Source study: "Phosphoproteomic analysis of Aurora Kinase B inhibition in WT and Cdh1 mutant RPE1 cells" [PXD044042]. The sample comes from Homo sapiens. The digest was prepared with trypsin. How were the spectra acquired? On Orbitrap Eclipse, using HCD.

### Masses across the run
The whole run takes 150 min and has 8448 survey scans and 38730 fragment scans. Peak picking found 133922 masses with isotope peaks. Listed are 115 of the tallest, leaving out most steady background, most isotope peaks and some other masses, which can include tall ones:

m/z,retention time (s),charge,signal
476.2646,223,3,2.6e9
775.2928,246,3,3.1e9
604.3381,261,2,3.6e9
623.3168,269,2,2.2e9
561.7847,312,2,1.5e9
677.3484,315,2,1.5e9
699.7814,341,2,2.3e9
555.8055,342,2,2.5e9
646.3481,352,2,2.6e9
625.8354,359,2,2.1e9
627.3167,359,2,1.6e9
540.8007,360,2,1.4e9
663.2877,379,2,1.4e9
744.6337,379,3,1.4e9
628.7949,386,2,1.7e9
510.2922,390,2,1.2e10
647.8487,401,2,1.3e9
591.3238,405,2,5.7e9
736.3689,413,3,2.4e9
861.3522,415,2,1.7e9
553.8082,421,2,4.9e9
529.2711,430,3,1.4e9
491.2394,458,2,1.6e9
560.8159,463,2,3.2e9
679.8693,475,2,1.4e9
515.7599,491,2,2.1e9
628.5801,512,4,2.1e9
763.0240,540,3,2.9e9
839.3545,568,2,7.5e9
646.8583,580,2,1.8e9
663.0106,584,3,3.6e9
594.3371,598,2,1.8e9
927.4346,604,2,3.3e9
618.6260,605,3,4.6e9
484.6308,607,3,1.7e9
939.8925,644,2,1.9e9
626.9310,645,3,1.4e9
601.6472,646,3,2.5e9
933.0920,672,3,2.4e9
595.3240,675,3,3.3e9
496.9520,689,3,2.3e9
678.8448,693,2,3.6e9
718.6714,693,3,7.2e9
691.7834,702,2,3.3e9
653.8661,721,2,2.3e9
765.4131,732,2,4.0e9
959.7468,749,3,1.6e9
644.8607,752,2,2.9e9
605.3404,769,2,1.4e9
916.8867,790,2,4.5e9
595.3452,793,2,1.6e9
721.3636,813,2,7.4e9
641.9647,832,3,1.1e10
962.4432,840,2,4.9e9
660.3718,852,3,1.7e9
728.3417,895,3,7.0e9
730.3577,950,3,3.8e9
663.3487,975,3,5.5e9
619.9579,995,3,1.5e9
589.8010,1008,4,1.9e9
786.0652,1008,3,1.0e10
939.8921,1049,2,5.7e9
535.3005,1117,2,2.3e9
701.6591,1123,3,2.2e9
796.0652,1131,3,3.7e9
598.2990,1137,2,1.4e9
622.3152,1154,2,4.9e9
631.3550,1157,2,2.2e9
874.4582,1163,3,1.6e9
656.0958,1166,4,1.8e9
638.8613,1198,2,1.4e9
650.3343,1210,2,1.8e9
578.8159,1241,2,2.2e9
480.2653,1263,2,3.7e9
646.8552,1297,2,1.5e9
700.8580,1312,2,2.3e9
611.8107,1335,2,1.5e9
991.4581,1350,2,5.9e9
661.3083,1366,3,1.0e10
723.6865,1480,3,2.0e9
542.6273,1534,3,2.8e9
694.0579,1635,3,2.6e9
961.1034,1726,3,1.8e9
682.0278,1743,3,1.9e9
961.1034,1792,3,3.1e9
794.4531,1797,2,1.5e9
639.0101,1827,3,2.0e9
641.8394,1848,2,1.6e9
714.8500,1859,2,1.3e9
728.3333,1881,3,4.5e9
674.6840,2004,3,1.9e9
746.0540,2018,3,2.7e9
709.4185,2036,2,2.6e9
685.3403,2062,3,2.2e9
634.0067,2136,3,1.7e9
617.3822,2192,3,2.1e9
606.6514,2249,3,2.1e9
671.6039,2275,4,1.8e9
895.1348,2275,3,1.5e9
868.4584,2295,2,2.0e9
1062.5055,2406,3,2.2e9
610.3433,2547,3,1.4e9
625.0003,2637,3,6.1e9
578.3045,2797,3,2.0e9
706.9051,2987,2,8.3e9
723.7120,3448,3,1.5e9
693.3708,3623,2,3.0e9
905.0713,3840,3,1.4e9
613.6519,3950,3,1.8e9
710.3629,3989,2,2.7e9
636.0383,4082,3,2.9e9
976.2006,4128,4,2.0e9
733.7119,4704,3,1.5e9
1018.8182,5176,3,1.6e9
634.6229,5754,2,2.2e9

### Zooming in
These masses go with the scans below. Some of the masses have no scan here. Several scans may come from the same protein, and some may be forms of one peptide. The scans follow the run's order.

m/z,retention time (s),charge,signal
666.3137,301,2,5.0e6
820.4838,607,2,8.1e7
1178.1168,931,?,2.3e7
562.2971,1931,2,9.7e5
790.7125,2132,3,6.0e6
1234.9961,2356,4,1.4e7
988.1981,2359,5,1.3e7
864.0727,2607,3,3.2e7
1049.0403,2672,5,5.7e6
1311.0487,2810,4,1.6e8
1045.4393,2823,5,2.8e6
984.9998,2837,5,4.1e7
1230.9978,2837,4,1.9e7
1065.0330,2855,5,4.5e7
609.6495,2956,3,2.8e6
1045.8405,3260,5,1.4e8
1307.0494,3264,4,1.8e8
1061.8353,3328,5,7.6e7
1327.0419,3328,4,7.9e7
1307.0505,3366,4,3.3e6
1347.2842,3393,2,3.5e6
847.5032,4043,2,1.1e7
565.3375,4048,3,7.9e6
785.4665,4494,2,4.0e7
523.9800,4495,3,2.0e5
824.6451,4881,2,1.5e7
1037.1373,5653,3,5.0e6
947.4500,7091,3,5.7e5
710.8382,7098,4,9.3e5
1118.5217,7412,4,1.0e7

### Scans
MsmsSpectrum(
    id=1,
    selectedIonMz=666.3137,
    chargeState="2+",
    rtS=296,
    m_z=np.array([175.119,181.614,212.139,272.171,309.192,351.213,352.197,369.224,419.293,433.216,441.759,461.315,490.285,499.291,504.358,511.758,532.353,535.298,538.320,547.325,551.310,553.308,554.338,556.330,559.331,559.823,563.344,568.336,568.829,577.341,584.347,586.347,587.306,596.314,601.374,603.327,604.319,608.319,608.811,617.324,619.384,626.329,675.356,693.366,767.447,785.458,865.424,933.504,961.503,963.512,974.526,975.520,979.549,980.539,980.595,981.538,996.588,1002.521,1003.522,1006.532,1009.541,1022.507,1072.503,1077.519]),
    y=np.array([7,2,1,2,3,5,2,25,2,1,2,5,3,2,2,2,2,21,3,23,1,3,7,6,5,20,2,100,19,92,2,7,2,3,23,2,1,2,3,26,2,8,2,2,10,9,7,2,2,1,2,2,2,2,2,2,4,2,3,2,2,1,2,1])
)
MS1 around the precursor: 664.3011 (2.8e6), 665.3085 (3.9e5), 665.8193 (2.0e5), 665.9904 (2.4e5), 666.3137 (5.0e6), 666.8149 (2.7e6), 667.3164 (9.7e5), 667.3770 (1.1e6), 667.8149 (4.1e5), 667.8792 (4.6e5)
Peak annotations:
* 175.12 = y1+
* 272.17 = y2+
* 369.22 = y3+
* 461.32 = b1+
* 532.35 = b2+
* 351.21 = y3-H2O+
* 352.20 = y3-NH3+
* 535.30 = y5-H3PO4+
* 601.37 = b3-H3PO4+
* 865.42 = b5-H3PO4+
* 433.22 = b5-H3PO4++
* 504.36 = a2+
* 617.32 = prec-H3PO4++
Ranked matches:
1. (+304.21)-RAS(+79.97)PS(+79.97)PPR (99%)

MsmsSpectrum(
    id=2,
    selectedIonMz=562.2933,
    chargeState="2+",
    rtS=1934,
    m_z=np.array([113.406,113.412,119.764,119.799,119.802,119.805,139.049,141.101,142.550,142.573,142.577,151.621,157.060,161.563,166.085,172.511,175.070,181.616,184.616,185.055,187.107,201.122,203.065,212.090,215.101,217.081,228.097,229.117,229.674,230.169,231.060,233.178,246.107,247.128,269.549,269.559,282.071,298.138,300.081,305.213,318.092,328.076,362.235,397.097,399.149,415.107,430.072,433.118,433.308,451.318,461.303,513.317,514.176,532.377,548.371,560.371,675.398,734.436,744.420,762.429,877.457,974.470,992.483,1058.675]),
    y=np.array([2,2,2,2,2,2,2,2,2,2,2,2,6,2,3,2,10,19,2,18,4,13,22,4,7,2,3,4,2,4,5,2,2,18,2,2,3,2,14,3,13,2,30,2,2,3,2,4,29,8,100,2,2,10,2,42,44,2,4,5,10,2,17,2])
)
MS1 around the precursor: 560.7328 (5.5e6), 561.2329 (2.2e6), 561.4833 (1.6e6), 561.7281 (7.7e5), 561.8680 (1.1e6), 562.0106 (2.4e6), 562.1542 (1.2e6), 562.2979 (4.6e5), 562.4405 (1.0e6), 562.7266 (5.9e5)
Peak annotations:
* 247.13 = y2+
* 362.24 = b1+
* 461.30 = b2+
* 560.37 = b3+
* 675.40 = b4+
* 762.43 = b5+
* 877.46 = b6+
* 992.48 = b7+
* 229.12 = y2-H2O+
* 744.42 = b5-H2O+
* 974.47 = b7-H2O+
* 433.31 = a2+
* 532.38 = a3+
* 734.44 = a5+
* 175.07 = internal DS-CO
* 185.06 = internal DS-H2O
* 187.11 = internal VD-CO
* 203.07 = internal DS
* 215.10 = internal VD
* 231.06 = internal DD
* 300.08 = internal DSD-H2O
* 318.09 = internal DSD
* 433.12 = internal DSDD
* 305.21 = intact tag
Ranked matches:
1. (+304.21)-GVVDSDDL (99%)

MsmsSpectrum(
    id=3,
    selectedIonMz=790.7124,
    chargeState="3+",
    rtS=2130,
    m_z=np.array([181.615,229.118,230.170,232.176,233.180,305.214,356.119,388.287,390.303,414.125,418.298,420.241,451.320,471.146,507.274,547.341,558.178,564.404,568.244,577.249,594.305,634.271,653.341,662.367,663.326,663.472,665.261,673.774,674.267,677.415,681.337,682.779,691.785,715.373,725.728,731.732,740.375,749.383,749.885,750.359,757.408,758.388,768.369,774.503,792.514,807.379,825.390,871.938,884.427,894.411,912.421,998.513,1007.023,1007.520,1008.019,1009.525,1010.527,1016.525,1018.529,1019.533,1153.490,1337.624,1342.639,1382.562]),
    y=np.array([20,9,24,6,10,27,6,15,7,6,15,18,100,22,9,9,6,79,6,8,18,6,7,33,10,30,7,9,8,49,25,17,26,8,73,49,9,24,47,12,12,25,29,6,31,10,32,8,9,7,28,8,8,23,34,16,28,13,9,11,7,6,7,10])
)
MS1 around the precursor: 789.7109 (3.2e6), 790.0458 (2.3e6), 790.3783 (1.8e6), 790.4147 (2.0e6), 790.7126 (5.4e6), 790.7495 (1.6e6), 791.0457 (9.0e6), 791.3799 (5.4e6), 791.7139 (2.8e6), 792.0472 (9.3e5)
Peak annotations:
* 451.32 = y1+
* 677.42 = y3+
* 418.30 = b1+
* 547.34 = b2+
* 662.37 = b3+
* 390.30 = a1+
* 305.21 = intact tag
Ranked matches:
1. (+304.21)-LEDQLS(+79.97)EGRNS(+79.97)PEK(+304.21) (35%)
2. anything else (65%)

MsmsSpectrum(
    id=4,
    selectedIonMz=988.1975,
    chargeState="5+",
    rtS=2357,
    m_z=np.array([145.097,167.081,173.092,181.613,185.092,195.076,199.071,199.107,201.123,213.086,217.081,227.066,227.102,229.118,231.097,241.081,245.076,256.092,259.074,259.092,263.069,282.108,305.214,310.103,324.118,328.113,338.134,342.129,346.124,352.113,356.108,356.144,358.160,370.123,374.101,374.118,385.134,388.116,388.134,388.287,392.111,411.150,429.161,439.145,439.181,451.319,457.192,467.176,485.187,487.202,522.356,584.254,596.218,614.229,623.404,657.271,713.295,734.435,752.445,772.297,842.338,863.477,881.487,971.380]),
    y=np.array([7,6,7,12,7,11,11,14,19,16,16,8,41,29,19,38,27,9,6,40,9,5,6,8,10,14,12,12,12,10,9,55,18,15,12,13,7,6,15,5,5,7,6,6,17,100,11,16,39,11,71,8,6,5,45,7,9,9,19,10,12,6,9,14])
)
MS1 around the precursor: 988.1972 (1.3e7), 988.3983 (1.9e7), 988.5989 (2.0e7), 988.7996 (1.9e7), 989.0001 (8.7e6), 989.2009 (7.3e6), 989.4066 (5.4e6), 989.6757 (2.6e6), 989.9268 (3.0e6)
Peak annotations:
* 451.32 = y1+
* 522.36 = y2+
* 623.40 = y3+
* 752.45 = y4+
* 881.49 = y5+
* 229.12 = b2+
* 358.16 = b3+
* 487.20 = b4+
* 584.25 = b5+
* 713.30 = b6+
* 842.34 = b7+
* 971.38 = b8+
* 734.44 = y4-H2O+
* 863.48 = y5-H2O+
* 201.12 = a2+
* 328.11 = internal EDT-H2O
* 338.13 = internal EEP-H2O
* 346.12 = internal EDT
* 356.11 = internal EDE-H2O
* 356.14 = internal EEP
* 370.12 = internal EEE-H2O
* 374.10 = internal EM(+15.99)D-H2O
* 374.12 = internal EDE
* 388.13 = internal EEE
* 392.11 = internal EM(+15.99)D
* 457.19 = internal PEET
* 485.19 = internal EEEP
* 657.27 = internal PEETAE
* 305.21 = intact tag
Ranked matches:
1. VEEEPEEEPEETAEDTTEDTEQDEDEEM(+15.99)DVGTDEEEETAK(+304.21) (90%)

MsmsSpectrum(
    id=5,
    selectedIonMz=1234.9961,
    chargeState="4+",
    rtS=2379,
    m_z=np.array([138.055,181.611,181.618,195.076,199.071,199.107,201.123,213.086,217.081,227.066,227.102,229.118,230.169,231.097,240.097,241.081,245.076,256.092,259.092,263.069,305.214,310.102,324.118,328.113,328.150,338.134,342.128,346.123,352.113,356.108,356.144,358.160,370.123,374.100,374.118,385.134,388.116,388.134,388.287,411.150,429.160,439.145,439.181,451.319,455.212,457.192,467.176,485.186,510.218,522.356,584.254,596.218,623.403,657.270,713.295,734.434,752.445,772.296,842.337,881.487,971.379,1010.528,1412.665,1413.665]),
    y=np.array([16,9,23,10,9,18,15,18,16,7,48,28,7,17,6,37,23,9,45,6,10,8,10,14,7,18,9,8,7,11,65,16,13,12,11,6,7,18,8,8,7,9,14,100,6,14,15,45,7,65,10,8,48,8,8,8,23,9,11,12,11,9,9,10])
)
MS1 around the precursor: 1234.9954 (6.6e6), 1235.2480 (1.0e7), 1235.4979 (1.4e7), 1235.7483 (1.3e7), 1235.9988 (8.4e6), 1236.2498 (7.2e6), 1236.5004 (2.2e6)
Same neutral mass as scan 4, at another charge and at about the same time. Recurring here: scan 4's b6+, b7+, b8+, y1+, y2+, y3+, y4+ and y5+.
Peak annotations:
* 451.32 = y1+
* 522.36 = y2+
* 623.40 = y3+
* 752.45 = y4+
* 881.49 = y5+
* 1010.53 = y6+
* 1412.67 = y10+
* 229.12 = b2+
* 358.16 = b3+
* 584.25 = b5+
* 713.30 = b6+
* 842.34 = b7+
* 971.38 = b8+
* 734.43 = y4-H2O+
* 201.12 = a2+
* 328.11 = internal EDT-H2O
* 338.13 = internal EEP-H2O
* 346.12 = internal EDT
* 356.11 = internal EDE-H2O
* 356.14 = internal EEP
* 370.12 = internal EEE-H2O
* 374.12 = internal EDE
* 388.13 = internal EEE
* 457.19 = internal PEET
* 485.19 = internal EEEP
* 657.27 = internal PEETAE
* 305.21 = intact tag
* 1413.67 = y10+ iso1
Ranked matches:
1. VEEEPEEEPEETAEDTTEDTEQDEDEEM(+15.99)DVGTDEEEETAK(+304.21) (90%)

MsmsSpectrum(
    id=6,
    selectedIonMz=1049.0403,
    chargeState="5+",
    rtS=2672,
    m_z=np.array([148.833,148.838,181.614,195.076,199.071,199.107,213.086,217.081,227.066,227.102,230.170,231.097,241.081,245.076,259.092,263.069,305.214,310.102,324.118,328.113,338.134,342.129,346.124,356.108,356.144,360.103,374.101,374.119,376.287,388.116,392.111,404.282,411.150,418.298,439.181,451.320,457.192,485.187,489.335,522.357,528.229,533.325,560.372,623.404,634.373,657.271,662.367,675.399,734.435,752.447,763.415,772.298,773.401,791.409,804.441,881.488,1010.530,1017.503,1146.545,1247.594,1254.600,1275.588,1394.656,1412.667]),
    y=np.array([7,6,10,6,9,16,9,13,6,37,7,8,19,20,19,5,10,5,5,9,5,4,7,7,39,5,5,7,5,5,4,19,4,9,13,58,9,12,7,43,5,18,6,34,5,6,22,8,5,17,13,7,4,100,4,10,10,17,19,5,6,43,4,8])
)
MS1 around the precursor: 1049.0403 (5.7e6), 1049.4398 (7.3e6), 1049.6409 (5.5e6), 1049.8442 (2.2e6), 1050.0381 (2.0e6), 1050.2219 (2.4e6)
Against scan 5, this peptide measures about 304.21 Da heavier. Shared peaks include that scan's y1+, y2+, y3+, y4+, y5+, y6+ and y10+. Moved by the same mass: scan 5's b2+ to 533.33, b3+ to 662.37, b6+ to 1017.50, b7+ to 1146.55, b8+ to 1275.59.
Peak annotations:
* 451.32 = y1+
* 522.36 = y2+
* 623.40 = y3+
* 752.45 = y4+
* 881.49 = y5+
* 1010.53 = y6+
* 1254.60 = y8+
* 1412.67 = y10+
* 404.28 = b1+
* 533.33 = b2+
* 662.37 = b3+
* 791.41 = b4+
* 1017.50 = b6+
* 1146.55 = b7+
* 1275.59 = b8+
* 734.44 = y4-H2O+
* 1394.66 = y10-H2O+
* 773.40 = b4-H2O+
* 376.29 = a1+
* 634.37 = a3+
* 763.42 = a4+
* 1247.59 = a8+
* 199.07 = internal DT-H2O
* 199.11 = internal EP-CO
* 213.09 = internal ET-H2O
* 217.08 = internal DT
* 227.07 = internal ED-H2O
* 227.10 = internal EP
* 231.10 = internal ET
* 241.08 = internal EE-H2O
* 245.08 = internal ED
* 259.09 = internal EE
* 263.07 = internal M(+15.99)D
* 328.11 = internal EDT-H2O
* 338.13 = internal EEP-H2O
* 346.12 = internal EDT
* 356.11 = internal EDE-H2O
* 356.14 = internal EEP
* 360.10 = internal DED
* 374.10 = internal EM(+15.99)D-H2O
* 374.12 = internal EDE
* 392.11 = internal EM(+15.99)D
* 457.19 = internal PEET
* 485.19 = internal EEEP
* 528.23 = internal PEETA
* 657.27 = internal PEETAE
* 305.21 = intact tag
Ranked matches:
1. (+304.21)-VEEEPEEEPEETAEDTTEDTEQDEDEEM(+15.99)DVGTDEEEETAK(+304.21) (90%)

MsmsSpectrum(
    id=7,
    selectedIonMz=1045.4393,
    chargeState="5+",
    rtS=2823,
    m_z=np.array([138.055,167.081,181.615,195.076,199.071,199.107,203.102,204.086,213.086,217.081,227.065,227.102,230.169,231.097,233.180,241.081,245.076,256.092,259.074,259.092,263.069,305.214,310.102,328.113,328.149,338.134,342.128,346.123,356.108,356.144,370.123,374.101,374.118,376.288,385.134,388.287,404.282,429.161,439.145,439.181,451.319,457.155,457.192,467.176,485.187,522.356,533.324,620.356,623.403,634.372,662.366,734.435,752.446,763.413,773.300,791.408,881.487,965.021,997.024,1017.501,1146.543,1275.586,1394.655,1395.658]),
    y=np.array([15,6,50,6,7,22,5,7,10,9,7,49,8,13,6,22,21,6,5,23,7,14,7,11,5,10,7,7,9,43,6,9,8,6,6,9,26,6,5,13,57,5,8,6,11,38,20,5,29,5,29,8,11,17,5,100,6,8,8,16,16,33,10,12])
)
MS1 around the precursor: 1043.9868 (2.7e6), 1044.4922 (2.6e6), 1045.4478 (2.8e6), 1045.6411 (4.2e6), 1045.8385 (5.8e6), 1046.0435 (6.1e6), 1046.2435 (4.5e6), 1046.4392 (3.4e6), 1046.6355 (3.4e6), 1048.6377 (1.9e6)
Peak annotations: none made
Ranked matches: no confident match

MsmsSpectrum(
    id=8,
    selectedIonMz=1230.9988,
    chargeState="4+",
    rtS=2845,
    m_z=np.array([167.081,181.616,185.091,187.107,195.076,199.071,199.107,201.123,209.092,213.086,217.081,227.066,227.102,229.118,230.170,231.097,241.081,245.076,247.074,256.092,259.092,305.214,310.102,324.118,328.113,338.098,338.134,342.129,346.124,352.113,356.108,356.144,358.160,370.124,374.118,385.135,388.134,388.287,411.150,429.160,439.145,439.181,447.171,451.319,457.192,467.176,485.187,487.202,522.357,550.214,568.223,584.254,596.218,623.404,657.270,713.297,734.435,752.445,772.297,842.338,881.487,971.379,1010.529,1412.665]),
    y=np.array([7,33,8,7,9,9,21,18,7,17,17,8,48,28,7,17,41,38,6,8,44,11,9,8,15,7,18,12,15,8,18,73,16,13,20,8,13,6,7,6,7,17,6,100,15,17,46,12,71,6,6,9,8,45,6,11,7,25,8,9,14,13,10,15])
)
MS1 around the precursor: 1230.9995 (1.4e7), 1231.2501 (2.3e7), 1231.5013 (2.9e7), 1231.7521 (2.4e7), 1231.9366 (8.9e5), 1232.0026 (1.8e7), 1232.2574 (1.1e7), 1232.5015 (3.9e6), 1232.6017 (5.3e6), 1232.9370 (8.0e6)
Against scan 4, the neutral mass is about 15.99 Da lighter. The peaks in common include scan 4's b6+, b7+, b8+, y1+, y2+, y3+, y4+ and y5+.
Peak annotations:
* 451.32 = y1+
* 522.36 = y2+
* 623.40 = y3+
* 752.45 = y4+
* 881.49 = y5+
* 1010.53 = y6+
* 1412.67 = y10+
* 229.12 = b2+
* 358.16 = b3+
* 487.20 = b4+
* 584.25 = b5+
* 713.30 = b6+
* 842.34 = b7+
* 971.38 = b8+
* 734.44 = y4-H2O+
* 201.12 = a2+
* 328.11 = internal EDT-H2O
* 338.13 = internal EEP-H2O
* 346.12 = internal EDT
* 356.11 = internal EDE-H2O
* 356.14 = internal EEP
* 370.12 = internal EEE-H2O
* 374.12 = internal EDE
* 388.13 = internal EEE
* 447.17 = internal EDTT
* 457.19 = internal PEET
* 485.19 = internal EEEP
* 657.27 = internal PEETAE
* 305.21 = intact tag
Ranked matches:
1. VEEEPEEEPEETAEDTTEDTEQDEDEEMDVGTDEEEETAK(+304.21) (90%)

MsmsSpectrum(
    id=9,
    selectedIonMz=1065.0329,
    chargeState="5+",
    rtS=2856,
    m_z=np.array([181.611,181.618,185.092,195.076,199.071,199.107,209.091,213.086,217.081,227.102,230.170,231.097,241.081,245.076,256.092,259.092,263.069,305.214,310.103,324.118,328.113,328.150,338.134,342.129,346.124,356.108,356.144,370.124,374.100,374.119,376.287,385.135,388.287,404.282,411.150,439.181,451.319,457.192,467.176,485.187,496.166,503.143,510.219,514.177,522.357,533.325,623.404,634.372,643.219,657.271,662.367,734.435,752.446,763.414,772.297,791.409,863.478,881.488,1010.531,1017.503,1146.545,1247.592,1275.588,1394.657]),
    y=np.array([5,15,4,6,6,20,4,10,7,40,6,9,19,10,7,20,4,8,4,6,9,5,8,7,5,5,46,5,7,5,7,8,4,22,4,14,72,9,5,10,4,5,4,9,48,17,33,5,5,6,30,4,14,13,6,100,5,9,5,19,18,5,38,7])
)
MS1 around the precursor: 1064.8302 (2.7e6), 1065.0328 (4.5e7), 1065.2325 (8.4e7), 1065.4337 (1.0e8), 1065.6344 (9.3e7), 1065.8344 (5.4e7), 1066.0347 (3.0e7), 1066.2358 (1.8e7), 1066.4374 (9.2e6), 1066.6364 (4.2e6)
Peak annotations:
* 451.32 = y1+
* 522.36 = y2+
* 623.40 = y3+
* 752.45 = y4+
* 881.49 = y5+
* 1010.53 = y6+
* 404.28 = b1+
* 533.33 = b2+
* 662.37 = b3+
* 791.41 = b4+
* 1017.50 = b6+
* 1146.55 = b7+
* 1275.59 = b8+
* 734.44 = y4-H2O+
* 863.48 = y5-H2O+
* 1394.66 = y10-H3PO4+
* 376.29 = a1+
* 634.37 = a3+
* 763.41 = a4+
* 1247.59 = a8+
* 199.07 = internal DT-H2O
* 199.11 = internal EP-CO
* 209.09 = internal EP-H2O
* 213.09 = internal ET-H2O
* 217.08 = internal DT
* 227.10 = internal EP
* 231.10 = internal ET
* 241.08 = internal EE-H2O
* 245.08 = internal ED
* 259.09 = internal EE
* 263.07 = internal M(+15.99)D
* 328.11 = internal EDT-H2O
* 338.13 = internal EEP-H2O
* 346.12 = internal EDT
* 356.11 = internal EDE-H2O
* 356.14 = internal EEP
* 374.12 = internal EDE
* 457.19 = internal PEET
* 485.19 = internal EEEP
* 657.27 = internal PEETAE
* 305.21 = intact tag
Ranked matches:
1. (+304.21)-VEEEPEEEPEETAEDTTEDTEQDEDEEM(+15.99)DVGT(+79.97)DEEEETAK(+304.21) (50%)
2. (+304.21)-VEEEPEEEPEET(+79.97)AEDTTEDTEQDEDEEM(+15.99)DVGTDEEEETAK(+304.21) (10%)
3. (+304.21)-VEEEPEEEPEETAEDT(+79.97)TEDTEQDEDEEM(+15.99)DVGTDEEEETAK(+304.21) (10%)
4. (+304.21)-VEEEPEEEPEETAEDTT(+79.97)EDTEQDEDEEM(+15.99)DVGTDEEEETAK(+304.21) (10%)
5. anything else (20%)

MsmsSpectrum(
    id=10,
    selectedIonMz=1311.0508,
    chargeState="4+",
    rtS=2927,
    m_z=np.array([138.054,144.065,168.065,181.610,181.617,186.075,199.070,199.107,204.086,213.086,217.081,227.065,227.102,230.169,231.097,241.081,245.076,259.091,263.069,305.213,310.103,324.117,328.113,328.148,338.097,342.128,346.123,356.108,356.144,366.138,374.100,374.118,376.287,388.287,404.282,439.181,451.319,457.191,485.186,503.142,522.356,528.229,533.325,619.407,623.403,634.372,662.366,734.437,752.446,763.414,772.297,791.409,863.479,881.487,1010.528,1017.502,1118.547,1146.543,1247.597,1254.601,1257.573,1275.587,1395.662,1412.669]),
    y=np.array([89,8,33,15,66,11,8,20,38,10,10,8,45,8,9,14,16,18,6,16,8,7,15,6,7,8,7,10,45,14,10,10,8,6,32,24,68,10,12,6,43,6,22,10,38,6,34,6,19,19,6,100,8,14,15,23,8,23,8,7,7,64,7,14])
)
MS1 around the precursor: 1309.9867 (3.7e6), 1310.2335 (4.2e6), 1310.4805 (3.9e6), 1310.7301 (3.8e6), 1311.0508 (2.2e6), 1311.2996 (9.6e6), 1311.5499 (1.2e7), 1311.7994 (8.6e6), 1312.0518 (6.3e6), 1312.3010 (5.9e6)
The same neutral mass as scan 6, in a different charge state, but 4 min later. Shared peaks include scan 6's y1+, y2+, y3+, y4+, y5+, y6+, y8+ and y10+.
Peak annotations:
* 451.32 = y1+
* 522.36 = y2+
* 623.40 = y3+
* 752.45 = y4+
* 881.49 = y5+
* 1010.53 = y6+
* 1254.60 = y8+
* 1412.67 = y10+
* 404.28 = b1+
* 533.33 = b2+
* 662.37 = b3+
* 791.41 = b4+
* 1017.50 = b6+
* 1146.54 = b7+
* 1275.59 = b8+
* 734.44 = y4-H2O+
* 863.48 = y5-H2O+
* 1257.57 = b8-H2O+
* 376.29 = a1+
* 634.37 = a3+
* 763.41 = a4+
* 1118.55 = a7+
* 1247.60 = a8+
* 199.07 = internal DT-H2O
* 199.11 = internal EP-CO
* 213.09 = internal ET-H2O
* 217.08 = internal DT
* 227.07 = internal ED-H2O
* 227.10 = internal EP
* 231.10 = internal ET
* 241.08 = internal EE-H2O
* 245.08 = internal ED
* 259.09 = internal EE
* 263.07 = internal M(+15.99)D
* 328.11 = internal EDT-H2O
* 346.12 = internal EDT
* 356.11 = internal EDE-H2O
* 356.14 = internal EEP
* 374.12 = internal EDE
* 457.19 = internal PEET
* 485.19 = internal EEEP
* 528.23 = internal PEETA
* 305.21 = intact tag
Ranked matches:
1. (+304.21)-VEEEPEEEPEETAEDTTEDTEQDEDEEM(+15.99)DVGTDEEEETAK(+304.21) (90%)

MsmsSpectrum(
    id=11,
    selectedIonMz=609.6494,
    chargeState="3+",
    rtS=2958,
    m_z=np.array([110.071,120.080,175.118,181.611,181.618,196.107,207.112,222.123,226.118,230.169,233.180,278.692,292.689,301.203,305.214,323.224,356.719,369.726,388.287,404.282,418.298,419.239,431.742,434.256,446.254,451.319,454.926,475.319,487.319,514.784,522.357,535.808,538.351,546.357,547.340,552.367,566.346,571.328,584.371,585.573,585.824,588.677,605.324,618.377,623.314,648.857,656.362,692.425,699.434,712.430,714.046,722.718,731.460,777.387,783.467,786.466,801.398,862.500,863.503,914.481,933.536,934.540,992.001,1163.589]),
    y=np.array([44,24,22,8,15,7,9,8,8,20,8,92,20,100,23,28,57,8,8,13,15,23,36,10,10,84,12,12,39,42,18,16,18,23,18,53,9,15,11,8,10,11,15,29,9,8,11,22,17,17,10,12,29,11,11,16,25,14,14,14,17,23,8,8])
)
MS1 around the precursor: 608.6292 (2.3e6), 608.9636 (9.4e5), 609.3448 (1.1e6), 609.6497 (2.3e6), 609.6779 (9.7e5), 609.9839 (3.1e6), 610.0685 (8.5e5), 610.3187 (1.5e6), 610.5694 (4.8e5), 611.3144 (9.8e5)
Peak annotations:
* 451.32 = y1+
* 552.37 = y2+
* 699.43 = y3+
* 786.47 = y4+
* 418.30 = b1+
* 487.32 = b2-H3PO4+
* 584.37 = b3-H3PO4+
* 712.43 = b4-H3PO4+
* 783.47 = b5-H3PO4+
* 120.08 = imm(F)
* 305.21 = intact tag
Ranked matches:
1. (+304.21)-LS(+79.97)PQAC(+57.02)SFTK(+304.21) (99%)

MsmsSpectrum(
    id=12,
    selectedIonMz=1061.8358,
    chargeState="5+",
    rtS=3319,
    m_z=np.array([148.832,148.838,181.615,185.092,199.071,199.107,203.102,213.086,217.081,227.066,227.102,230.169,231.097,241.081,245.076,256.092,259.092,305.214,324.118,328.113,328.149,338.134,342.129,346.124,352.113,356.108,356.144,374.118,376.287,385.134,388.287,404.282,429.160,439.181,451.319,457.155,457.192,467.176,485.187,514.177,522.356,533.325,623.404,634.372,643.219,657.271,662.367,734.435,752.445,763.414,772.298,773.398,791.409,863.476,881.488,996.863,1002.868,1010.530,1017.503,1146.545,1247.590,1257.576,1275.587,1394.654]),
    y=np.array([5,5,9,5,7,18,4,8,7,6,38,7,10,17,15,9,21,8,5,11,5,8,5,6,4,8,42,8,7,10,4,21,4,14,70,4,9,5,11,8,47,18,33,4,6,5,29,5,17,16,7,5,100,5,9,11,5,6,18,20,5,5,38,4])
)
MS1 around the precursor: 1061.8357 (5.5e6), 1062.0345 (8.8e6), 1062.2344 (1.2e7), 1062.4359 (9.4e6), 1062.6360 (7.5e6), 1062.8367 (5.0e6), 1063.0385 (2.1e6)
Peak annotations:
* 451.32 = y1+
* 522.36 = y2+
* 623.40 = y3+
* 752.45 = y4+
* 881.49 = y5+
* 1010.53 = y6+
* 404.28 = b1+
* 533.33 = b2+
* 662.37 = b3+
* 791.41 = b4+
* 1017.50 = b6+
* 1146.55 = b7+
* 1275.59 = b8+
* 734.44 = y4-H2O+
* 863.48 = y5-H2O+
* 1394.65 = y10-H3PO4+
* 773.40 = b4-H2O+
* 1257.58 = b8-H2O+
* 376.29 = a1+
* 634.37 = a3+
* 763.41 = a4+
* 1247.59 = a8+
* 185.09 = internal TT-H2O
* 199.07 = internal DT-H2O
* 199.11 = internal EP-CO
* 203.10 = internal TT
* 213.09 = internal ET-H2O
* 217.08 = internal DT
* 227.07 = internal ED-H2O
* 227.10 = internal EP
* 231.10 = internal ET
* 241.08 = internal EE-H2O
* 245.08 = internal ED
* 259.09 = internal EE
* 328.11 = internal EDT-H2O
* 338.13 = internal EEP-H2O
* 346.12 = internal EDT
* 356.11 = internal EDE-H2O
* 356.14 = internal EEP
* 374.12 = internal EDE
* 457.19 = internal PEET
* 485.19 = internal EEEP
* 657.27 = internal PEETAE
* 305.21 = intact tag
Ranked matches:
1. (+304.21)-VEEEPEEEPEETAEDTTEDTEQDEDEEMDVGT(+79.97)DEEEETAK(+304.21) (50%)
2. (+304.21)-VEEEPEEEPEET(+79.97)AEDTTEDTEQDEDEEMDVGTDEEEETAK(+304.21) (10%)
3. (+304.21)-VEEEPEEEPEETAEDT(+79.97)TEDTEQDEDEEMDVGTDEEEETAK(+304.21) (10%)
4. (+304.21)-VEEEPEEEPEETAEDTT(+79.97)EDTEQDEDEEMDVGTDEEEETAK(+304.21) (10%)
5. anything else (20%)

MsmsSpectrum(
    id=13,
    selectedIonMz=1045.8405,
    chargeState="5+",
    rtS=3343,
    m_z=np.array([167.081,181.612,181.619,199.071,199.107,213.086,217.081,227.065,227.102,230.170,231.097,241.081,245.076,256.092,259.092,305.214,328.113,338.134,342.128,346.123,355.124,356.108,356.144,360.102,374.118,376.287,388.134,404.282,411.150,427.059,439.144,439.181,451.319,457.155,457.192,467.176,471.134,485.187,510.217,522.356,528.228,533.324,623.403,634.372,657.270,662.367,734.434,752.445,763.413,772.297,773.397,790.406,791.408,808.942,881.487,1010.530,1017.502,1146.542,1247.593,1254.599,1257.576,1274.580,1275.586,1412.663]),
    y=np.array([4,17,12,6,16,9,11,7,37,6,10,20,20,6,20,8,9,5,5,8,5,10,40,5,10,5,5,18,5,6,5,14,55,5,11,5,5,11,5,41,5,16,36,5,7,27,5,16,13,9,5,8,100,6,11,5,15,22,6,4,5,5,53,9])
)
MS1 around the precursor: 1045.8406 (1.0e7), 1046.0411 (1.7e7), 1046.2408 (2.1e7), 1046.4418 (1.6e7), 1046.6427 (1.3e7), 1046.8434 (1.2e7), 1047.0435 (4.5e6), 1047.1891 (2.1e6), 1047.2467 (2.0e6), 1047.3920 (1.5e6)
Against scan 8, this peptide measures about 304.20 Da heavier. The peaks in common include scan 8's y1+, y2+, y3+, y4+, y5+, y6+ and y10+. Moved by the same mass: scan 8's b2+ to 533.32, b3+ to 662.37, b4+ to 791.41, b6+ to 1017.50, b7+ to 1146.54.
Peak annotations:
* 451.32 = y1+
* 522.36 = y2+
* 623.40 = y3+
* 752.45 = y4+
* 881.49 = y5+
* 1010.53 = y6+
* 1254.60 = y8+
* 1412.66 = y10+
* 404.28 = b1+
* 533.32 = b2+
* 662.37 = b3+
* 791.41 = b4+
* 1017.50 = b6+
* 1146.54 = b7+
* 1275.59 = b8+
* 734.43 = y4-H2O+
* 773.40 = b4-H2O+
* 1257.58 = b8-H2O+
* 376.29 = a1+
* 634.37 = a3+
* 763.41 = a4+
* 1247.59 = a8+
* 199.07 = internal DT-H2O
* 199.11 = internal EP-CO
* 213.09 = internal ET-H2O
* 217.08 = internal DT
* 227.07 = internal ED-H2O
* 227.10 = internal EP
* 231.10 = internal ET
* 241.08 = internal EE-H2O
* 245.08 = internal ED
* 259.09 = internal EE
* 328.11 = internal EDT-H2O
* 338.13 = internal EEP-H2O
* 346.12 = internal EDT
* 356.11 = internal EDE-H2O
* 356.14 = internal EEP
* 360.10 = internal DED
* 374.12 = internal EDE
* 388.13 = internal EEE
* 457.19 = internal PEET
* 485.19 = internal EEEP
* 528.23 = internal PEETA
* 657.27 = internal PEETAE
* 305.21 = intact tag
Ranked matches:
1. (+304.21)-VEEEPEEEPEETAEDTTEDTEQDEDEEMDVGTDEEEETAK(+304.21) (90%)

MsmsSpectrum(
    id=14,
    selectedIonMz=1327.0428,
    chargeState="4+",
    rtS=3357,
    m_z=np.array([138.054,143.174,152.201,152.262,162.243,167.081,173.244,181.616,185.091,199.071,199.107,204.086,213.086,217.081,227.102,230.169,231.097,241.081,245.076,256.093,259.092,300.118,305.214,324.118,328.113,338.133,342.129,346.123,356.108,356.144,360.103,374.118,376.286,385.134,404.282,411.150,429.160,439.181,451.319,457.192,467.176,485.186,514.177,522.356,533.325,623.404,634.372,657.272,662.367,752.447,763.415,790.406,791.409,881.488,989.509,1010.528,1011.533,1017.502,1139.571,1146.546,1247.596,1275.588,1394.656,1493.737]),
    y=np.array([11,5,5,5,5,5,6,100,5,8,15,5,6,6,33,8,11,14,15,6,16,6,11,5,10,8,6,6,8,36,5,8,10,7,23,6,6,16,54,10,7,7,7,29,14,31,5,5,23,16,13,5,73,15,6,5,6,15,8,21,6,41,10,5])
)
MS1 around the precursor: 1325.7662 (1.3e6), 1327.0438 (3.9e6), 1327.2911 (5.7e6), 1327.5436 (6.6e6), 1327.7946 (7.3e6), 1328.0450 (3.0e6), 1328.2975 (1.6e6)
Compared with scan 13, this peptide measures about 79.98 Da heavier. The peaks in common include that scan's b7+, b8+, y1+, y2+, y3+, y4+, y5+ and y6+.
Peak annotations:
* 451.32 = y1+
* 522.36 = y2+
* 623.40 = y3+
* 752.45 = y4+
* 881.49 = y5+
* 1010.53 = y6+
* 1139.57 = y7+
* 404.28 = b1+
* 533.33 = b2+
* 662.37 = b3+
* 791.41 = b4+
* 1017.50 = b6+
* 1146.55 = b7+
* 1275.59 = b8+
* 1394.66 = y10-H3PO4+
* 1493.74 = y11-H3PO4+
* 376.29 = a1+
* 634.37 = a3+
* 763.42 = a4+
* 989.51 = a6+
* 1247.60 = a8+
* 199.07 = internal DT-H2O
* 199.11 = internal EP-CO
* 213.09 = internal ET-H2O
* 217.08 = internal DT
* 227.10 = internal EP
* 231.10 = internal ET
* 241.08 = internal EE-H2O
* 245.08 = internal ED
* 259.09 = internal EE
* 328.11 = internal EDT-H2O
* 338.13 = internal EEP-H2O
* 346.12 = internal EDT
* 356.11 = internal EDE-H2O
* 356.14 = internal EEP
* 360.10 = internal DED
* 374.12 = internal EDE
* 457.19 = internal PEET
* 485.19 = internal EEEP
* 657.27 = internal PEETAE
* 305.21 = intact tag
* 1011.53 = y6+ iso1
Ranked matches:
1. (+304.21)-VEEEPEEEPEETAEDTTEDTEQDEDEEMDVGT(+79.97)DEEEETAK(+304.21) (65%)
2. (+304.21)-VEEEPEEEPEET(+79.97)AEDTTEDTEQDEDEEMDVGTDEEEETAK(+304.21) (5%)
3. (+304.21)-VEEEPEEEPEETAEDT(+79.97)TEDTEQDEDEEMDVGTDEEEETAK(+304.21) (5%)
4. (+304.21)-VEEEPEEEPEETAEDTT(+79.97)EDTEQDEDEEMDVGTDEEEETAK(+304.21) (5%)
5. anything else (20%)

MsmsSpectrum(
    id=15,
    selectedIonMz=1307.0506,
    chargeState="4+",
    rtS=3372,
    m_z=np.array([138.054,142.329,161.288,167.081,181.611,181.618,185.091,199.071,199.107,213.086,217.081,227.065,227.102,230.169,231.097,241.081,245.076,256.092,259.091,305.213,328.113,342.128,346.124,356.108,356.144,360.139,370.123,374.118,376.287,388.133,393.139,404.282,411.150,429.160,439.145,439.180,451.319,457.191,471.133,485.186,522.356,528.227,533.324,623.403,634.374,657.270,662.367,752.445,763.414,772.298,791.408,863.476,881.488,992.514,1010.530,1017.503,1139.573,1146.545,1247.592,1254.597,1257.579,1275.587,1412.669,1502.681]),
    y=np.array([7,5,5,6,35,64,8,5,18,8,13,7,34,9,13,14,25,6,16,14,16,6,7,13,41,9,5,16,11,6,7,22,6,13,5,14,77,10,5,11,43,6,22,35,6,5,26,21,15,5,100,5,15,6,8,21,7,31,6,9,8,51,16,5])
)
The same neutral mass as scan 13, at another charge and at about the same time. Shared peaks include that scan's y1+, y2+, y3+, y4+, y5+, y6+, y8+ and y10+.
Peak annotations:
* 451.32 = y1+
* 522.36 = y2+
* 623.40 = y3+
* 752.45 = y4+
* 881.49 = y5+
* 1010.53 = y6+
* 1139.57 = y7+
* 1254.60 = y8+
* 1412.67 = y10+
* 404.28 = b1+
* 533.32 = b2+
* 662.37 = b3+
* 791.41 = b4+
* 1017.50 = b6+
* 1146.55 = b7+
* 1275.59 = b8+
* 863.48 = y5-H2O+
* 992.51 = y6-H2O+
* 1257.58 = b8-H2O+
* 376.29 = a1+
* 634.37 = a3+
* 763.41 = a4+
* 1247.59 = a8+
* 199.07 = internal DT-H2O
* 199.11 = internal EP-CO
* 213.09 = internal ET-H2O
* 217.08 = internal DT
* 227.07 = internal ED-H2O
* 227.10 = internal EP
* 231.10 = internal ET
* 241.08 = internal EE-H2O
* 245.08 = internal ED
* 259.09 = internal EE
* 328.11 = internal EDT-H2O
* 342.13 = internal EET-H2O
* 346.12 = internal EDT
* 356.11 = internal EDE-H2O
* 356.14 = internal EEP
* 360.14 = internal EET
* 370.12 = internal EEE-H2O
* 374.12 = internal EDE
* 388.13 = internal EEE
* 457.19 = internal PEET
* 485.19 = internal EEEP
* 528.23 = internal PEETA
* 657.27 = internal PEETAE
* 305.21 = intact tag
Ranked matches:
1. (+304.21)-VEEEPEEEPEETAEDTTEDTEQDEDEEMDVGTDEEEETAK(+304.21) (90%)

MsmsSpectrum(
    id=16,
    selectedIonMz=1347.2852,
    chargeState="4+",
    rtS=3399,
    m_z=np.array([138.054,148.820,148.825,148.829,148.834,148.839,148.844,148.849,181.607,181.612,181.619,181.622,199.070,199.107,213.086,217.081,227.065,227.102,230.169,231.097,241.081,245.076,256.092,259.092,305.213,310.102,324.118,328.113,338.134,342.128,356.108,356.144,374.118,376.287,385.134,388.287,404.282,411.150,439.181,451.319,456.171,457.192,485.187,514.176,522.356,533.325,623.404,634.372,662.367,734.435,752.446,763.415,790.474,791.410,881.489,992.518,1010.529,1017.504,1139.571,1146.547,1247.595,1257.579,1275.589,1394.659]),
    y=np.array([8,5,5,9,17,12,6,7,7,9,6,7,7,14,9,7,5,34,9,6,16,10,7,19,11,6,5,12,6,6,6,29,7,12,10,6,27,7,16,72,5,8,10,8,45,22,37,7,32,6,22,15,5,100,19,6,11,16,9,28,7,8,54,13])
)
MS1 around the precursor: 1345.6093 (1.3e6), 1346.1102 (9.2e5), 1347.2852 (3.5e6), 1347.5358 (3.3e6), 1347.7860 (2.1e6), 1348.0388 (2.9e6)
Peak annotations:
* 451.32 = y1+
* 522.36 = y2+
* 623.40 = y3+
* 752.45 = y4+
* 881.49 = y5+
* 1010.53 = y6+
* 1139.57 = y7+
* 404.28 = b1+
* 533.33 = b2+
* 662.37 = b3+
* 791.41 = b4+
* 1017.50 = b6+
* 1146.55 = b7+
* 1275.59 = b8+
* 734.44 = y4-H2O+
* 992.52 = y6-H2O+
* 1394.66 = y10-H3PO4+
* 1257.58 = b8-H2O+
* 376.29 = a1+
* 634.37 = a3+
* 763.42 = a4+
* 1247.60 = a8+
* 199.07 = internal DT-H2O
* 199.11 = internal EP-CO
* 213.09 = internal TE-H2O
* 217.08 = internal DT
* 227.07 = internal ED-H2O
* 227.10 = internal EP
* 231.10 = internal TE
* 241.08 = internal EE-H2O
* 245.08 = internal ED
* 259.09 = internal EE
* 338.13 = internal EEP-H2O
* 356.11 = internal EDE-H2O
* 356.14 = internal EEP
* 374.12 = internal EDE
* 485.19 = internal EEEP
* 305.21 = intact tag
Ranked matches:
1. (+304.21)-VEEEPEEEPEET(+79.97)AEDTTEDTEQDEDEEMDVGT(+79.97)DEEEETAK(+304.21) selected as M+1 (20%)
2. (+304.21)-VEEEPEEEPEETAEDT(+79.97)TEDTEQDEDEEMDVGT(+79.97)DEEEETAK(+304.21) selected as M+1 (20%)
3. (+304.21)-VEEEPEEEPEETAEDTT(+79.97)EDTEQDEDEEMDVGT(+79.97)DEEEETAK(+304.21) selected as M+1 (20%)
4. (+304.21)-VEEEPEEEPEETAEDTTEDT(+79.97)EQDEDEEMDVGT(+79.97)DEEEETAK(+304.21) selected as M+1 (15%)
5. anything else (25%)

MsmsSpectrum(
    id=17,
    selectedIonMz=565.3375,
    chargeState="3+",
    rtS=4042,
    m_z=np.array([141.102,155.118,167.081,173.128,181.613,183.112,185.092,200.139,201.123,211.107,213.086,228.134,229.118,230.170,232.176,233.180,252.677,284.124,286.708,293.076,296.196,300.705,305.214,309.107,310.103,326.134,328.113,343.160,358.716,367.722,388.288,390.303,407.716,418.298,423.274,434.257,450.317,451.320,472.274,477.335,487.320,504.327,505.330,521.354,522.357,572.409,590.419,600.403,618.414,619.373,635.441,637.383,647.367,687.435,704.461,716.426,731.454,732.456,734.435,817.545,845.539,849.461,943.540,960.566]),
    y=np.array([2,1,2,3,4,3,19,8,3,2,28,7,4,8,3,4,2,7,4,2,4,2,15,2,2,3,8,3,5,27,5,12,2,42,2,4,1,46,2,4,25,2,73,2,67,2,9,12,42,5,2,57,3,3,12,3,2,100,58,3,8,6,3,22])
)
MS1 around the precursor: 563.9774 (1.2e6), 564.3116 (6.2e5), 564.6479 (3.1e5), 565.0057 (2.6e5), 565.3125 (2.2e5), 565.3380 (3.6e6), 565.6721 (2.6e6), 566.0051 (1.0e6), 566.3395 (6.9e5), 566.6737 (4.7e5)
Peak annotations:
* 451.32 = y1+
* 522.36 = y2+
* 637.38 = y3+
* 734.44 = y4+
* 367.72 = y4++
* 849.46 = y5+
* 418.30 = b1+
* 505.33 = b2+
* 618.41 = b3+
* 732.46 = b4+
* 845.54 = b5+
* 960.57 = b6+
* 619.37 = y3-H2O+
* 716.43 = y4-H2O+
* 358.72 = y4-H2O++
* 487.32 = b2-H2O+
* 600.40 = b3-H2O+
* 943.54 = b6-NH3+
* 390.30 = a1+
* 477.34 = a2+
* 590.42 = a3+
* 704.46 = a4+
* 817.55 = a5+
* 173.13 = internal SL-CO
* 183.11 = internal SL-H2O
* 185.09 = internal DP-CO
* 200.14 = internal LN-CO
* 201.12 = internal SL
* 213.09 = internal DP
* 228.13 = internal LN
* 229.12 = internal ID
* 284.12 = internal PDA
* 328.11 = internal DPD
* 343.16 = internal NID
* 305.21 = intact tag
Ranked matches:
1. (+304.21)-LSLNIDPDAK(+304.21) (99%)

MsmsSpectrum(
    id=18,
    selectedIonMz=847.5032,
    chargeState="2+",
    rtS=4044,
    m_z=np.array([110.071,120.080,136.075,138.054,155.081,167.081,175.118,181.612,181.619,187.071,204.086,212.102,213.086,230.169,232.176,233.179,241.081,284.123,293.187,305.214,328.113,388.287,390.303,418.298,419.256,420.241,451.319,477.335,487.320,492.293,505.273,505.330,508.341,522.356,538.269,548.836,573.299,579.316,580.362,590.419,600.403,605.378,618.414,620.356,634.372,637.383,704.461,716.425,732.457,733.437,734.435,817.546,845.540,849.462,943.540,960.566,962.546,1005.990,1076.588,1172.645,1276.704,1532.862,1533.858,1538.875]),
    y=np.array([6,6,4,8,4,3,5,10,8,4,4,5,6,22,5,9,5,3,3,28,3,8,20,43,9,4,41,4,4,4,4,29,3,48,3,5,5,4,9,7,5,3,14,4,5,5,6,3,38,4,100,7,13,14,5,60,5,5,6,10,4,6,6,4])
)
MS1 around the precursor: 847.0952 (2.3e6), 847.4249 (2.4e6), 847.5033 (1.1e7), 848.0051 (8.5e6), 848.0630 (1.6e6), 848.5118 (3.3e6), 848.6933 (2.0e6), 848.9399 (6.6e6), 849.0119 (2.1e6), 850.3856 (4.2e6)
Same neutral mass as scan 17, at another charge and at about the same time. Shared peaks include that scan's b4+, b5+, b6+, y1+, y2+, y3+, y4+ and y5+.
Peak annotations:
* 451.32 = y1+
* 522.36 = y2+
* 637.38 = y3+
* 734.44 = y4+
* 849.46 = y5+
* 962.55 = y6+
* 1076.59 = y7+
* 1276.70 = y9+
* 418.30 = b1+
* 505.33 = b2+
* 618.41 = b3+
* 732.46 = b4+
* 845.54 = b5+
* 960.57 = b6+
* 1172.65 = b8+
* 620.36 = y3-NH3+
* 716.43 = y4-H2O+
* 487.32 = b2-H2O+
* 600.40 = b3-H2O+
* 943.54 = b6-NH3+
* 390.30 = a1+
* 477.34 = a2+
* 590.42 = a3+
* 704.46 = a4+
* 817.55 = a5+
* 187.07 = internal DA
* 213.09 = internal DP
* 284.12 = internal PDA
* 328.11 = internal DPD
* 305.21 = intact tag
Ranked matches:
1. (+304.21)-LSLNIDPDAK(+304.21) (99%)

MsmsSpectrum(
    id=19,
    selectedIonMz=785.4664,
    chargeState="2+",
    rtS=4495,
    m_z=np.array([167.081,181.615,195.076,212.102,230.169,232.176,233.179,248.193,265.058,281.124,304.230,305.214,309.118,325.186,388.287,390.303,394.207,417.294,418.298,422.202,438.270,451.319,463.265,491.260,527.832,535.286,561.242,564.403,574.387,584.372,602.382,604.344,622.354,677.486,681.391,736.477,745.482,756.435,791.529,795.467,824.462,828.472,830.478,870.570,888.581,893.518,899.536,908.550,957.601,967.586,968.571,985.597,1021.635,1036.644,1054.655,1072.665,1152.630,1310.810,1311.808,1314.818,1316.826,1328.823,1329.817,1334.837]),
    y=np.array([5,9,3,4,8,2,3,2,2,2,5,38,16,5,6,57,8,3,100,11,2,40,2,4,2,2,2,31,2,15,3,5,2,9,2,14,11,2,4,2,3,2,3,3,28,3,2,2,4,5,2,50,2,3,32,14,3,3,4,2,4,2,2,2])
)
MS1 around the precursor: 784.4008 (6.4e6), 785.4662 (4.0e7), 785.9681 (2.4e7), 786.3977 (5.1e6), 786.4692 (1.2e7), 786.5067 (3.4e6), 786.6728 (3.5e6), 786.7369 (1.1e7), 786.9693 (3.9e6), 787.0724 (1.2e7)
Peak annotations:
* 451.32 = y1+
* 564.40 = y2+
* 677.49 = y3+
* 791.53 = y4+
* 888.58 = y5+
* 1152.63 = y7+
* 418.30 = b1+
* 957.60 = y6-H3PO4+
* 1054.66 = y7-H3PO4+
* 527.83 = y7-H3PO4++
* 584.37 = b3-H3PO4+
* 795.47 = b5-H3PO4+
* 908.55 = b6-H3PO4+
* 1021.64 = b7-H3PO4+
* 390.30 = a1+
* 736.48 = prec-H3PO4++
* 212.10 = internal PN
* 265.06 = internal PS(+79.97)
* 325.19 = internal PNI
* 438.27 = internal PNIL
* 305.21 = intact tag
Ranked matches:
1. (+304.21)-IPS(+79.97)PNILK(+304.21) (99%)

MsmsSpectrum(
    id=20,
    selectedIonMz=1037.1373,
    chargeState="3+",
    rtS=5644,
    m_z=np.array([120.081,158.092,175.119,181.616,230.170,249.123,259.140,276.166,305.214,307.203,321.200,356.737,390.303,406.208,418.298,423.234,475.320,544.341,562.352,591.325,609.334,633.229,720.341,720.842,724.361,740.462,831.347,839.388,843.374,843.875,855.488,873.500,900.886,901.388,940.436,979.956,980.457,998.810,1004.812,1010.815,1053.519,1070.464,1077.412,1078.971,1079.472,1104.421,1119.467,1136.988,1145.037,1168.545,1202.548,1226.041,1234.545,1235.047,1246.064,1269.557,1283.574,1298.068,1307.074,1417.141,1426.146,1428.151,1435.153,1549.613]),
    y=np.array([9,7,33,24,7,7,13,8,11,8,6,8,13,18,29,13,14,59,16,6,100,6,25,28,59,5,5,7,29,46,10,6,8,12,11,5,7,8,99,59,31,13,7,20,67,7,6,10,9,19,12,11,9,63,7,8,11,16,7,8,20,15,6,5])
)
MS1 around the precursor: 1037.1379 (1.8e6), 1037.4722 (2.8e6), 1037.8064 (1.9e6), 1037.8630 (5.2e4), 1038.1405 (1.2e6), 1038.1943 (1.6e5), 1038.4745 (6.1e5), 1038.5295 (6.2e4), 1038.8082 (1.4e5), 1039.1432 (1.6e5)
Peak annotations:
* 175.12 = y1+
* 276.17 = y2+
* 423.23 = y3+
* 609.33 = y5+
* 724.36 = y6+
* 839.39 = y7+
* 940.44 = y8+
* 1053.52 = y9+
* 1168.55 = y10+
* 1283.57 = y11+
* 720.34 = y12++
* 843.37 = y14++
* 900.89 = y15++
* 1078.97 = y18++
* 1234.55 = y21++
* 418.30 = b1+
* 475.32 = b2+
* 158.09 = y1-NH3+
* 259.14 = y2-NH3+
* 406.21 = y3-NH3+
* 591.33 = y5-H2O+
* 1070.46 = y18-NH3++
* 1226.04 = y21-NH3++
* 544.34 = b3-H3PO4+
* 740.46 = b5-H3PO4+
* 855.49 = b6-H3PO4+
* 979.96 = b15-H3PO4++
* 390.30 = a1+
* 249.12 = internal FT
* 120.08 = imm(F)
* 305.21 = intact tag
* 720.84 = y12++ iso1
* 843.88 = y14++ iso1
* 901.39 = y15++ iso1
* 980.46 = b15-H3PO4++ iso1
Ranked matches:
1. (+304.21)-LGS(+79.97)PVDNLEDMDRDDLTDDSVFTR (99%)

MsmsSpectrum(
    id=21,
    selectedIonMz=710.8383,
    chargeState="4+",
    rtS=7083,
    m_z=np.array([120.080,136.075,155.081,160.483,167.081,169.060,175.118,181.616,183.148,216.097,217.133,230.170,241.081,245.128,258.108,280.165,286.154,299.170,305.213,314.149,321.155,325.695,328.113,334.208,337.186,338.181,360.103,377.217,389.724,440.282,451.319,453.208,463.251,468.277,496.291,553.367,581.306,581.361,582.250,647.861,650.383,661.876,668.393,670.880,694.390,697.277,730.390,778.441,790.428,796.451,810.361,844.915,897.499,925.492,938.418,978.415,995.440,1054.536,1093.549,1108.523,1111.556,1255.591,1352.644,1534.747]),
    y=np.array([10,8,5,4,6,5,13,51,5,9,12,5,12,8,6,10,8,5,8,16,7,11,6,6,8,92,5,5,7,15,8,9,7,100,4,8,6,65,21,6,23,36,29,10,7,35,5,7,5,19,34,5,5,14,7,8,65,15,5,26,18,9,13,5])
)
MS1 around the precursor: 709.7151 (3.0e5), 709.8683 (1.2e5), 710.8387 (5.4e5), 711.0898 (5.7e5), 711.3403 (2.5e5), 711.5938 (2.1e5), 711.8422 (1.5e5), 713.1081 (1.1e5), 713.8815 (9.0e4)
Peak annotations:
* 175.12 = y1+
* 338.18 = y2+
* 453.21 = y3+
* 582.25 = y4+
* 697.28 = y5+
* 810.36 = y6+
* 938.42 = y7+
* 995.44 = y8+
* 1108.52 = y9+
* 1255.59 = y10+
* 1352.64 = y11+
* 468.28 = b1+
* 581.36 = b2+
* 668.39 = b3+
* 796.45 = b4+
* 925.49 = b5+
* 1054.54 = b6+
* 1111.56 = b7+
* 321.16 = y2-NH3+
* 978.42 = y8-NH3+
* 1534.75 = y13-H3PO4+
* 844.92 = y15-H3PO4++
* 650.38 = b3-H2O+
* 778.44 = b4-H2O+
* 1093.55 = b7-H2O+
* 440.28 = a1+
* 553.37 = a2+
* 897.50 = a5+
* 155.08 = internal GP
* 216.10 = internal SQ
* 217.13 = internal PF-CO
* 245.13 = internal PF
* 258.11 = internal QE
* 299.17 = internal LGQ
* 360.10 = internal DED
* 120.08 = imm(F)
* 136.08 = imm(Y)
* 305.21 = intact tag
Ranked matches:
1. (+304.21)-YISQEEGPLS(+79.97)PFLGQLDEDYR (99%)

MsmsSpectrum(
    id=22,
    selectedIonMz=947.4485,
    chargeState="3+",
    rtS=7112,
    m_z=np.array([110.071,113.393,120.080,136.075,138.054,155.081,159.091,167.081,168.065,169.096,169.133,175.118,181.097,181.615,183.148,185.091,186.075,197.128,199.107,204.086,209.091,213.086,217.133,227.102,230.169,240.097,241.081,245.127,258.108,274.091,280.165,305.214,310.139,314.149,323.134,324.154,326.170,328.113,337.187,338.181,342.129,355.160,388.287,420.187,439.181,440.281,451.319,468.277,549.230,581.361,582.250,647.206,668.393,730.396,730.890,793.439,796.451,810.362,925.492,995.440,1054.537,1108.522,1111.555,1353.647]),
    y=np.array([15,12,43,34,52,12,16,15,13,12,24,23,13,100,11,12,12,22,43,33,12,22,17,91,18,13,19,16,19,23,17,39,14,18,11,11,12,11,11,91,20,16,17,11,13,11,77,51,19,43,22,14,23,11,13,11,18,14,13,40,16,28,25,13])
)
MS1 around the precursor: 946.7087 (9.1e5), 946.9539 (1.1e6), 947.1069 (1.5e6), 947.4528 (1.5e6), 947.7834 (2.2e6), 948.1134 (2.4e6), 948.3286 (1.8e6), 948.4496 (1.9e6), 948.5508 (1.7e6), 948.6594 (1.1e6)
The same neutral mass as scan 21, at another charge and at about the same time. Shared peaks include scan 21's b6+, b7+, y1+, y2+, y4+, y6+, y8+ and y9+.
Peak annotations:
* 175.12 = y1+
* 338.18 = y2+
* 582.25 = y4+
* 810.36 = y6+
* 995.44 = y8+
* 1108.52 = y9+
* 468.28 = b1+
* 581.36 = b2+
* 668.39 = b3+
* 796.45 = b4+
* 925.49 = b5+
* 1054.54 = b6+
* 1111.56 = b7+
* 440.28 = a1+
* 120.08 = imm(F)
* 136.08 = imm(Y)
* 305.21 = intact tag
Ranked matches:
1. (+304.21)-YISQEEGPLS(+79.97)PFLGQLDEDYR (99%)

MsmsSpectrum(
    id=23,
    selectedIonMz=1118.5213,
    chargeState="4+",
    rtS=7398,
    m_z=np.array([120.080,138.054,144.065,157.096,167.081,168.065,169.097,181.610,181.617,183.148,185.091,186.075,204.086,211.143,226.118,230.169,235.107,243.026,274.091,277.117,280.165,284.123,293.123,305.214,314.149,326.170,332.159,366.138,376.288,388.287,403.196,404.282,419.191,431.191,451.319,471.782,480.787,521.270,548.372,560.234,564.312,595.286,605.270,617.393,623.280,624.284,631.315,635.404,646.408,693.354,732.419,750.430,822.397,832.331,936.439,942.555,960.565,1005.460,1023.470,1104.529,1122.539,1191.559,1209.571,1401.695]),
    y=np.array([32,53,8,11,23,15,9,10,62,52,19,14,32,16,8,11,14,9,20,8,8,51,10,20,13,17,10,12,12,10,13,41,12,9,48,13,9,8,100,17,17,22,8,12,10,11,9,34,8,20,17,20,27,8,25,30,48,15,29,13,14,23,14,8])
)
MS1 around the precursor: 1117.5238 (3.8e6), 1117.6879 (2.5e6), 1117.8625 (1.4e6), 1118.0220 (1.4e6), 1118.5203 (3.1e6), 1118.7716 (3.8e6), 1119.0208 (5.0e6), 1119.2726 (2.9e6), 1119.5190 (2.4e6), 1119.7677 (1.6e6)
Peak annotations:
* 451.32 = y1+
* 548.37 = y2+
* 635.40 = y3+
* 750.43 = y4+
* 960.57 = y6+
* 480.79 = y6++
* 404.28 = b1+
* 564.31 = b2+
* 693.35 = b3+
* 822.40 = b4+
* 936.44 = b5+
* 1023.47 = b6+
* 1122.54 = b7+
* 1209.57 = b8+
* 617.39 = y3-H2O+
* 732.42 = y4-H2O+
* 942.56 = y6-H2O+
* 471.78 = y6-H2O++
* 1005.46 = b6-H2O+
* 1104.53 = b7-H2O+
* 1191.56 = b8-H2O+
* 1401.70 = b10-H2O+
* 376.29 = a1+
* 157.10 = internal SP-CO
* 167.08 = internal SP-H2O
* 169.10 = internal PA
* 183.15 = internal PI-CO
* 185.09 = internal SP
* 211.14 = internal PI
* 235.11 = internal SF
* 277.12 = internal FE
* 284.12 = internal DPA
* 314.15 = internal PSF-H2O
* 326.17 = internal PLD
* 332.16 = internal PSF
* 431.19 = internal PADF
* 560.23 = internal PADFE
* 120.08 = imm(F)
* 305.21 = intact tag
Ranked matches:
1. (+304.21)-VC(+57.02)EENSVSPIGC(+57.02)NSSDPADFEPIPSFS(+79.97)GFPLDSPK(+304.21) (25%)
2. (+304.21)-VC(+57.02)EENSVS(+79.97)PIGC(+57.02)NSSDPADFEPIPSFSGFPLDSPK(+304.21) (20%)
3. (+304.21)-VC(+57.02)EENSVSPIGC(+57.02)NSSDPADFEPIPS(+79.97)FSGFPLDSPK(+304.21) (15%)
4. (+304.21)-VC(+57.02)EENSVSPIGC(+57.02)NS(+79.97)SDPADFEPIPSFSGFPLDSPK(+304.21) (15%)
5. anything else (25%)

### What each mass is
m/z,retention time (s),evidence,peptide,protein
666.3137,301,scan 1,(+304.21)-RAS(+79.97)PS(+79.97)PPR,ZNF318
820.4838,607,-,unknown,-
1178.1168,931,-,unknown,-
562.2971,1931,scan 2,(+304.21)-GVVDSDDL,HSP90B1
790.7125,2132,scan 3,(+304.21)-LEDQLS(+79.97)EGRNS(+79.97)PEK(+304.21) (only a guess),"ZNF318, if the peptide is right"
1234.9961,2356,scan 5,VEEEPEEEPEETAEDTTEDTEQDEDEEM(+15.99)DVGTDEEEETAK(+304.21),HSP90B1
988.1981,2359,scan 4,VEEEPEEEPEETAEDTTEDTEQDEDEEM(+15.99)DVGTDEEEETAK(+304.21),HSP90B1
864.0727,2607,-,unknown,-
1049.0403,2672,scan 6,(+304.21)-VEEEPEEEPEETAEDTTEDTEQDEDEEM(+15.99)DVGTDEEEETAK(+304.21),HSP90B1
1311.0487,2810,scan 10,(+304.21)-VEEEPEEEPEETAEDTTEDTEQDEDEEM(+15.99)DVGTDEEEETAK(+304.21),HSP90B1
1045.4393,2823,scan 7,unknown,-
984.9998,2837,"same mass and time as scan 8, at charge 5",VEEEPEEEPEETAEDTTEDTEQDEDEEMDVGTDEEEETAK(+304.21),HSP90B1
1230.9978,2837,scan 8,VEEEPEEEPEETAEDTTEDTEQDEDEEMDVGTDEEEETAK(+304.21),HSP90B1
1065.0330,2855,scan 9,(+304.21)-VEEEPEEEPEETAEDTTEDTEQDEDEEM(+15.99)DVGT(+79.97)DEEEETAK(+304.21) (only a guess),"HSP90B1, if the peptide is right"
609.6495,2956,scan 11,(+304.21)-LS(+79.97)PQAC(+57.02)SFTK(+304.21),ZNF318
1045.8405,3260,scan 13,(+304.21)-VEEEPEEEPEETAEDTTEDTEQDEDEEMDVGTDEEEETAK(+304.21),HSP90B1
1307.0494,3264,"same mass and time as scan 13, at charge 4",(+304.21)-VEEEPEEEPEETAEDTTEDTEQDEDEEMDVGTDEEEETAK(+304.21),HSP90B1
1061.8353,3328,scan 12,(+304.21)-VEEEPEEEPEETAEDTTEDTEQDEDEEMDVGT(+79.97)DEEEETAK(+304.21) (only a guess),"HSP90B1, if the peptide is right"
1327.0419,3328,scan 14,(+304.21)-VEEEPEEEPEETAEDTTEDTEQDEDEEMDVGT(+79.97)DEEEETAK(+304.21) (site uncertain),HSP90B1
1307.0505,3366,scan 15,(+304.21)-VEEEPEEEPEETAEDTTEDTEQDEDEEMDVGTDEEEETAK(+304.21),HSP90B1
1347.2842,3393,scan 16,(+304.21)-VEEEPEEEPEET(+79.97)AEDTTEDTEQDEDEEMDVGT(+79.97)DEEEETAK(+304.21) selected as M+1 (only a guess),"HSP90B1, if the peptide is right"
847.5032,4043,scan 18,(+304.21)-LSLNIDPDAK(+304.21),HSP90B1
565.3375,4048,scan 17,(+304.21)-LSLNIDPDAK(+304.21),HSP90B1
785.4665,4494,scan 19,(+304.21)-IPS(+79.97)PNILK(+304.21),ZNF318
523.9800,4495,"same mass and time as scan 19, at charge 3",(+304.21)-IPS(+79.97)PNILK(+304.21),ZNF318
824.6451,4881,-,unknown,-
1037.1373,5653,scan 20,(+304.21)-LGS(+79.97)PVDNLEDMDRDDLTDDSVFTR,ZNF318
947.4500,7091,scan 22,(+304.21)-YISQEEGPLS(+79.97)PFLGQLDEDYR,ZNF318
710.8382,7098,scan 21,(+304.21)-YISQEEGPLS(+79.97)PFLGQLDEDYR,ZNF318
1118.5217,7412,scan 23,(+304.21)-VC(+57.02)EENSVSPIGC(+57.02)NSSDPADFEPIPSFS(+79.97)GFPLDSPK(+304.21) (only a guess),"ZNF318, if the peptide is right"

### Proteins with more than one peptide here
- Scans 1, 11, 19, 20, 21 and 22: 5 peptides of Zinc finger protein 318 (ZNF318, Q5VUA4). These scans cover residues 67-74, 171-194, 205-225, 1855-1864 and 2099-2106 of its 2279 residues. Scans 3 and 23 may belong here too.
- Scans 2, 4, 5, 6, 8, 10, 13, 14, 15, 17 and 18: 3 peptides of Endoplasmin (HSP90B1, P14625). These scans cover residues 435-442 and 745-794 of its 803 residues. Scans 9, 12 and 16 may belong here too.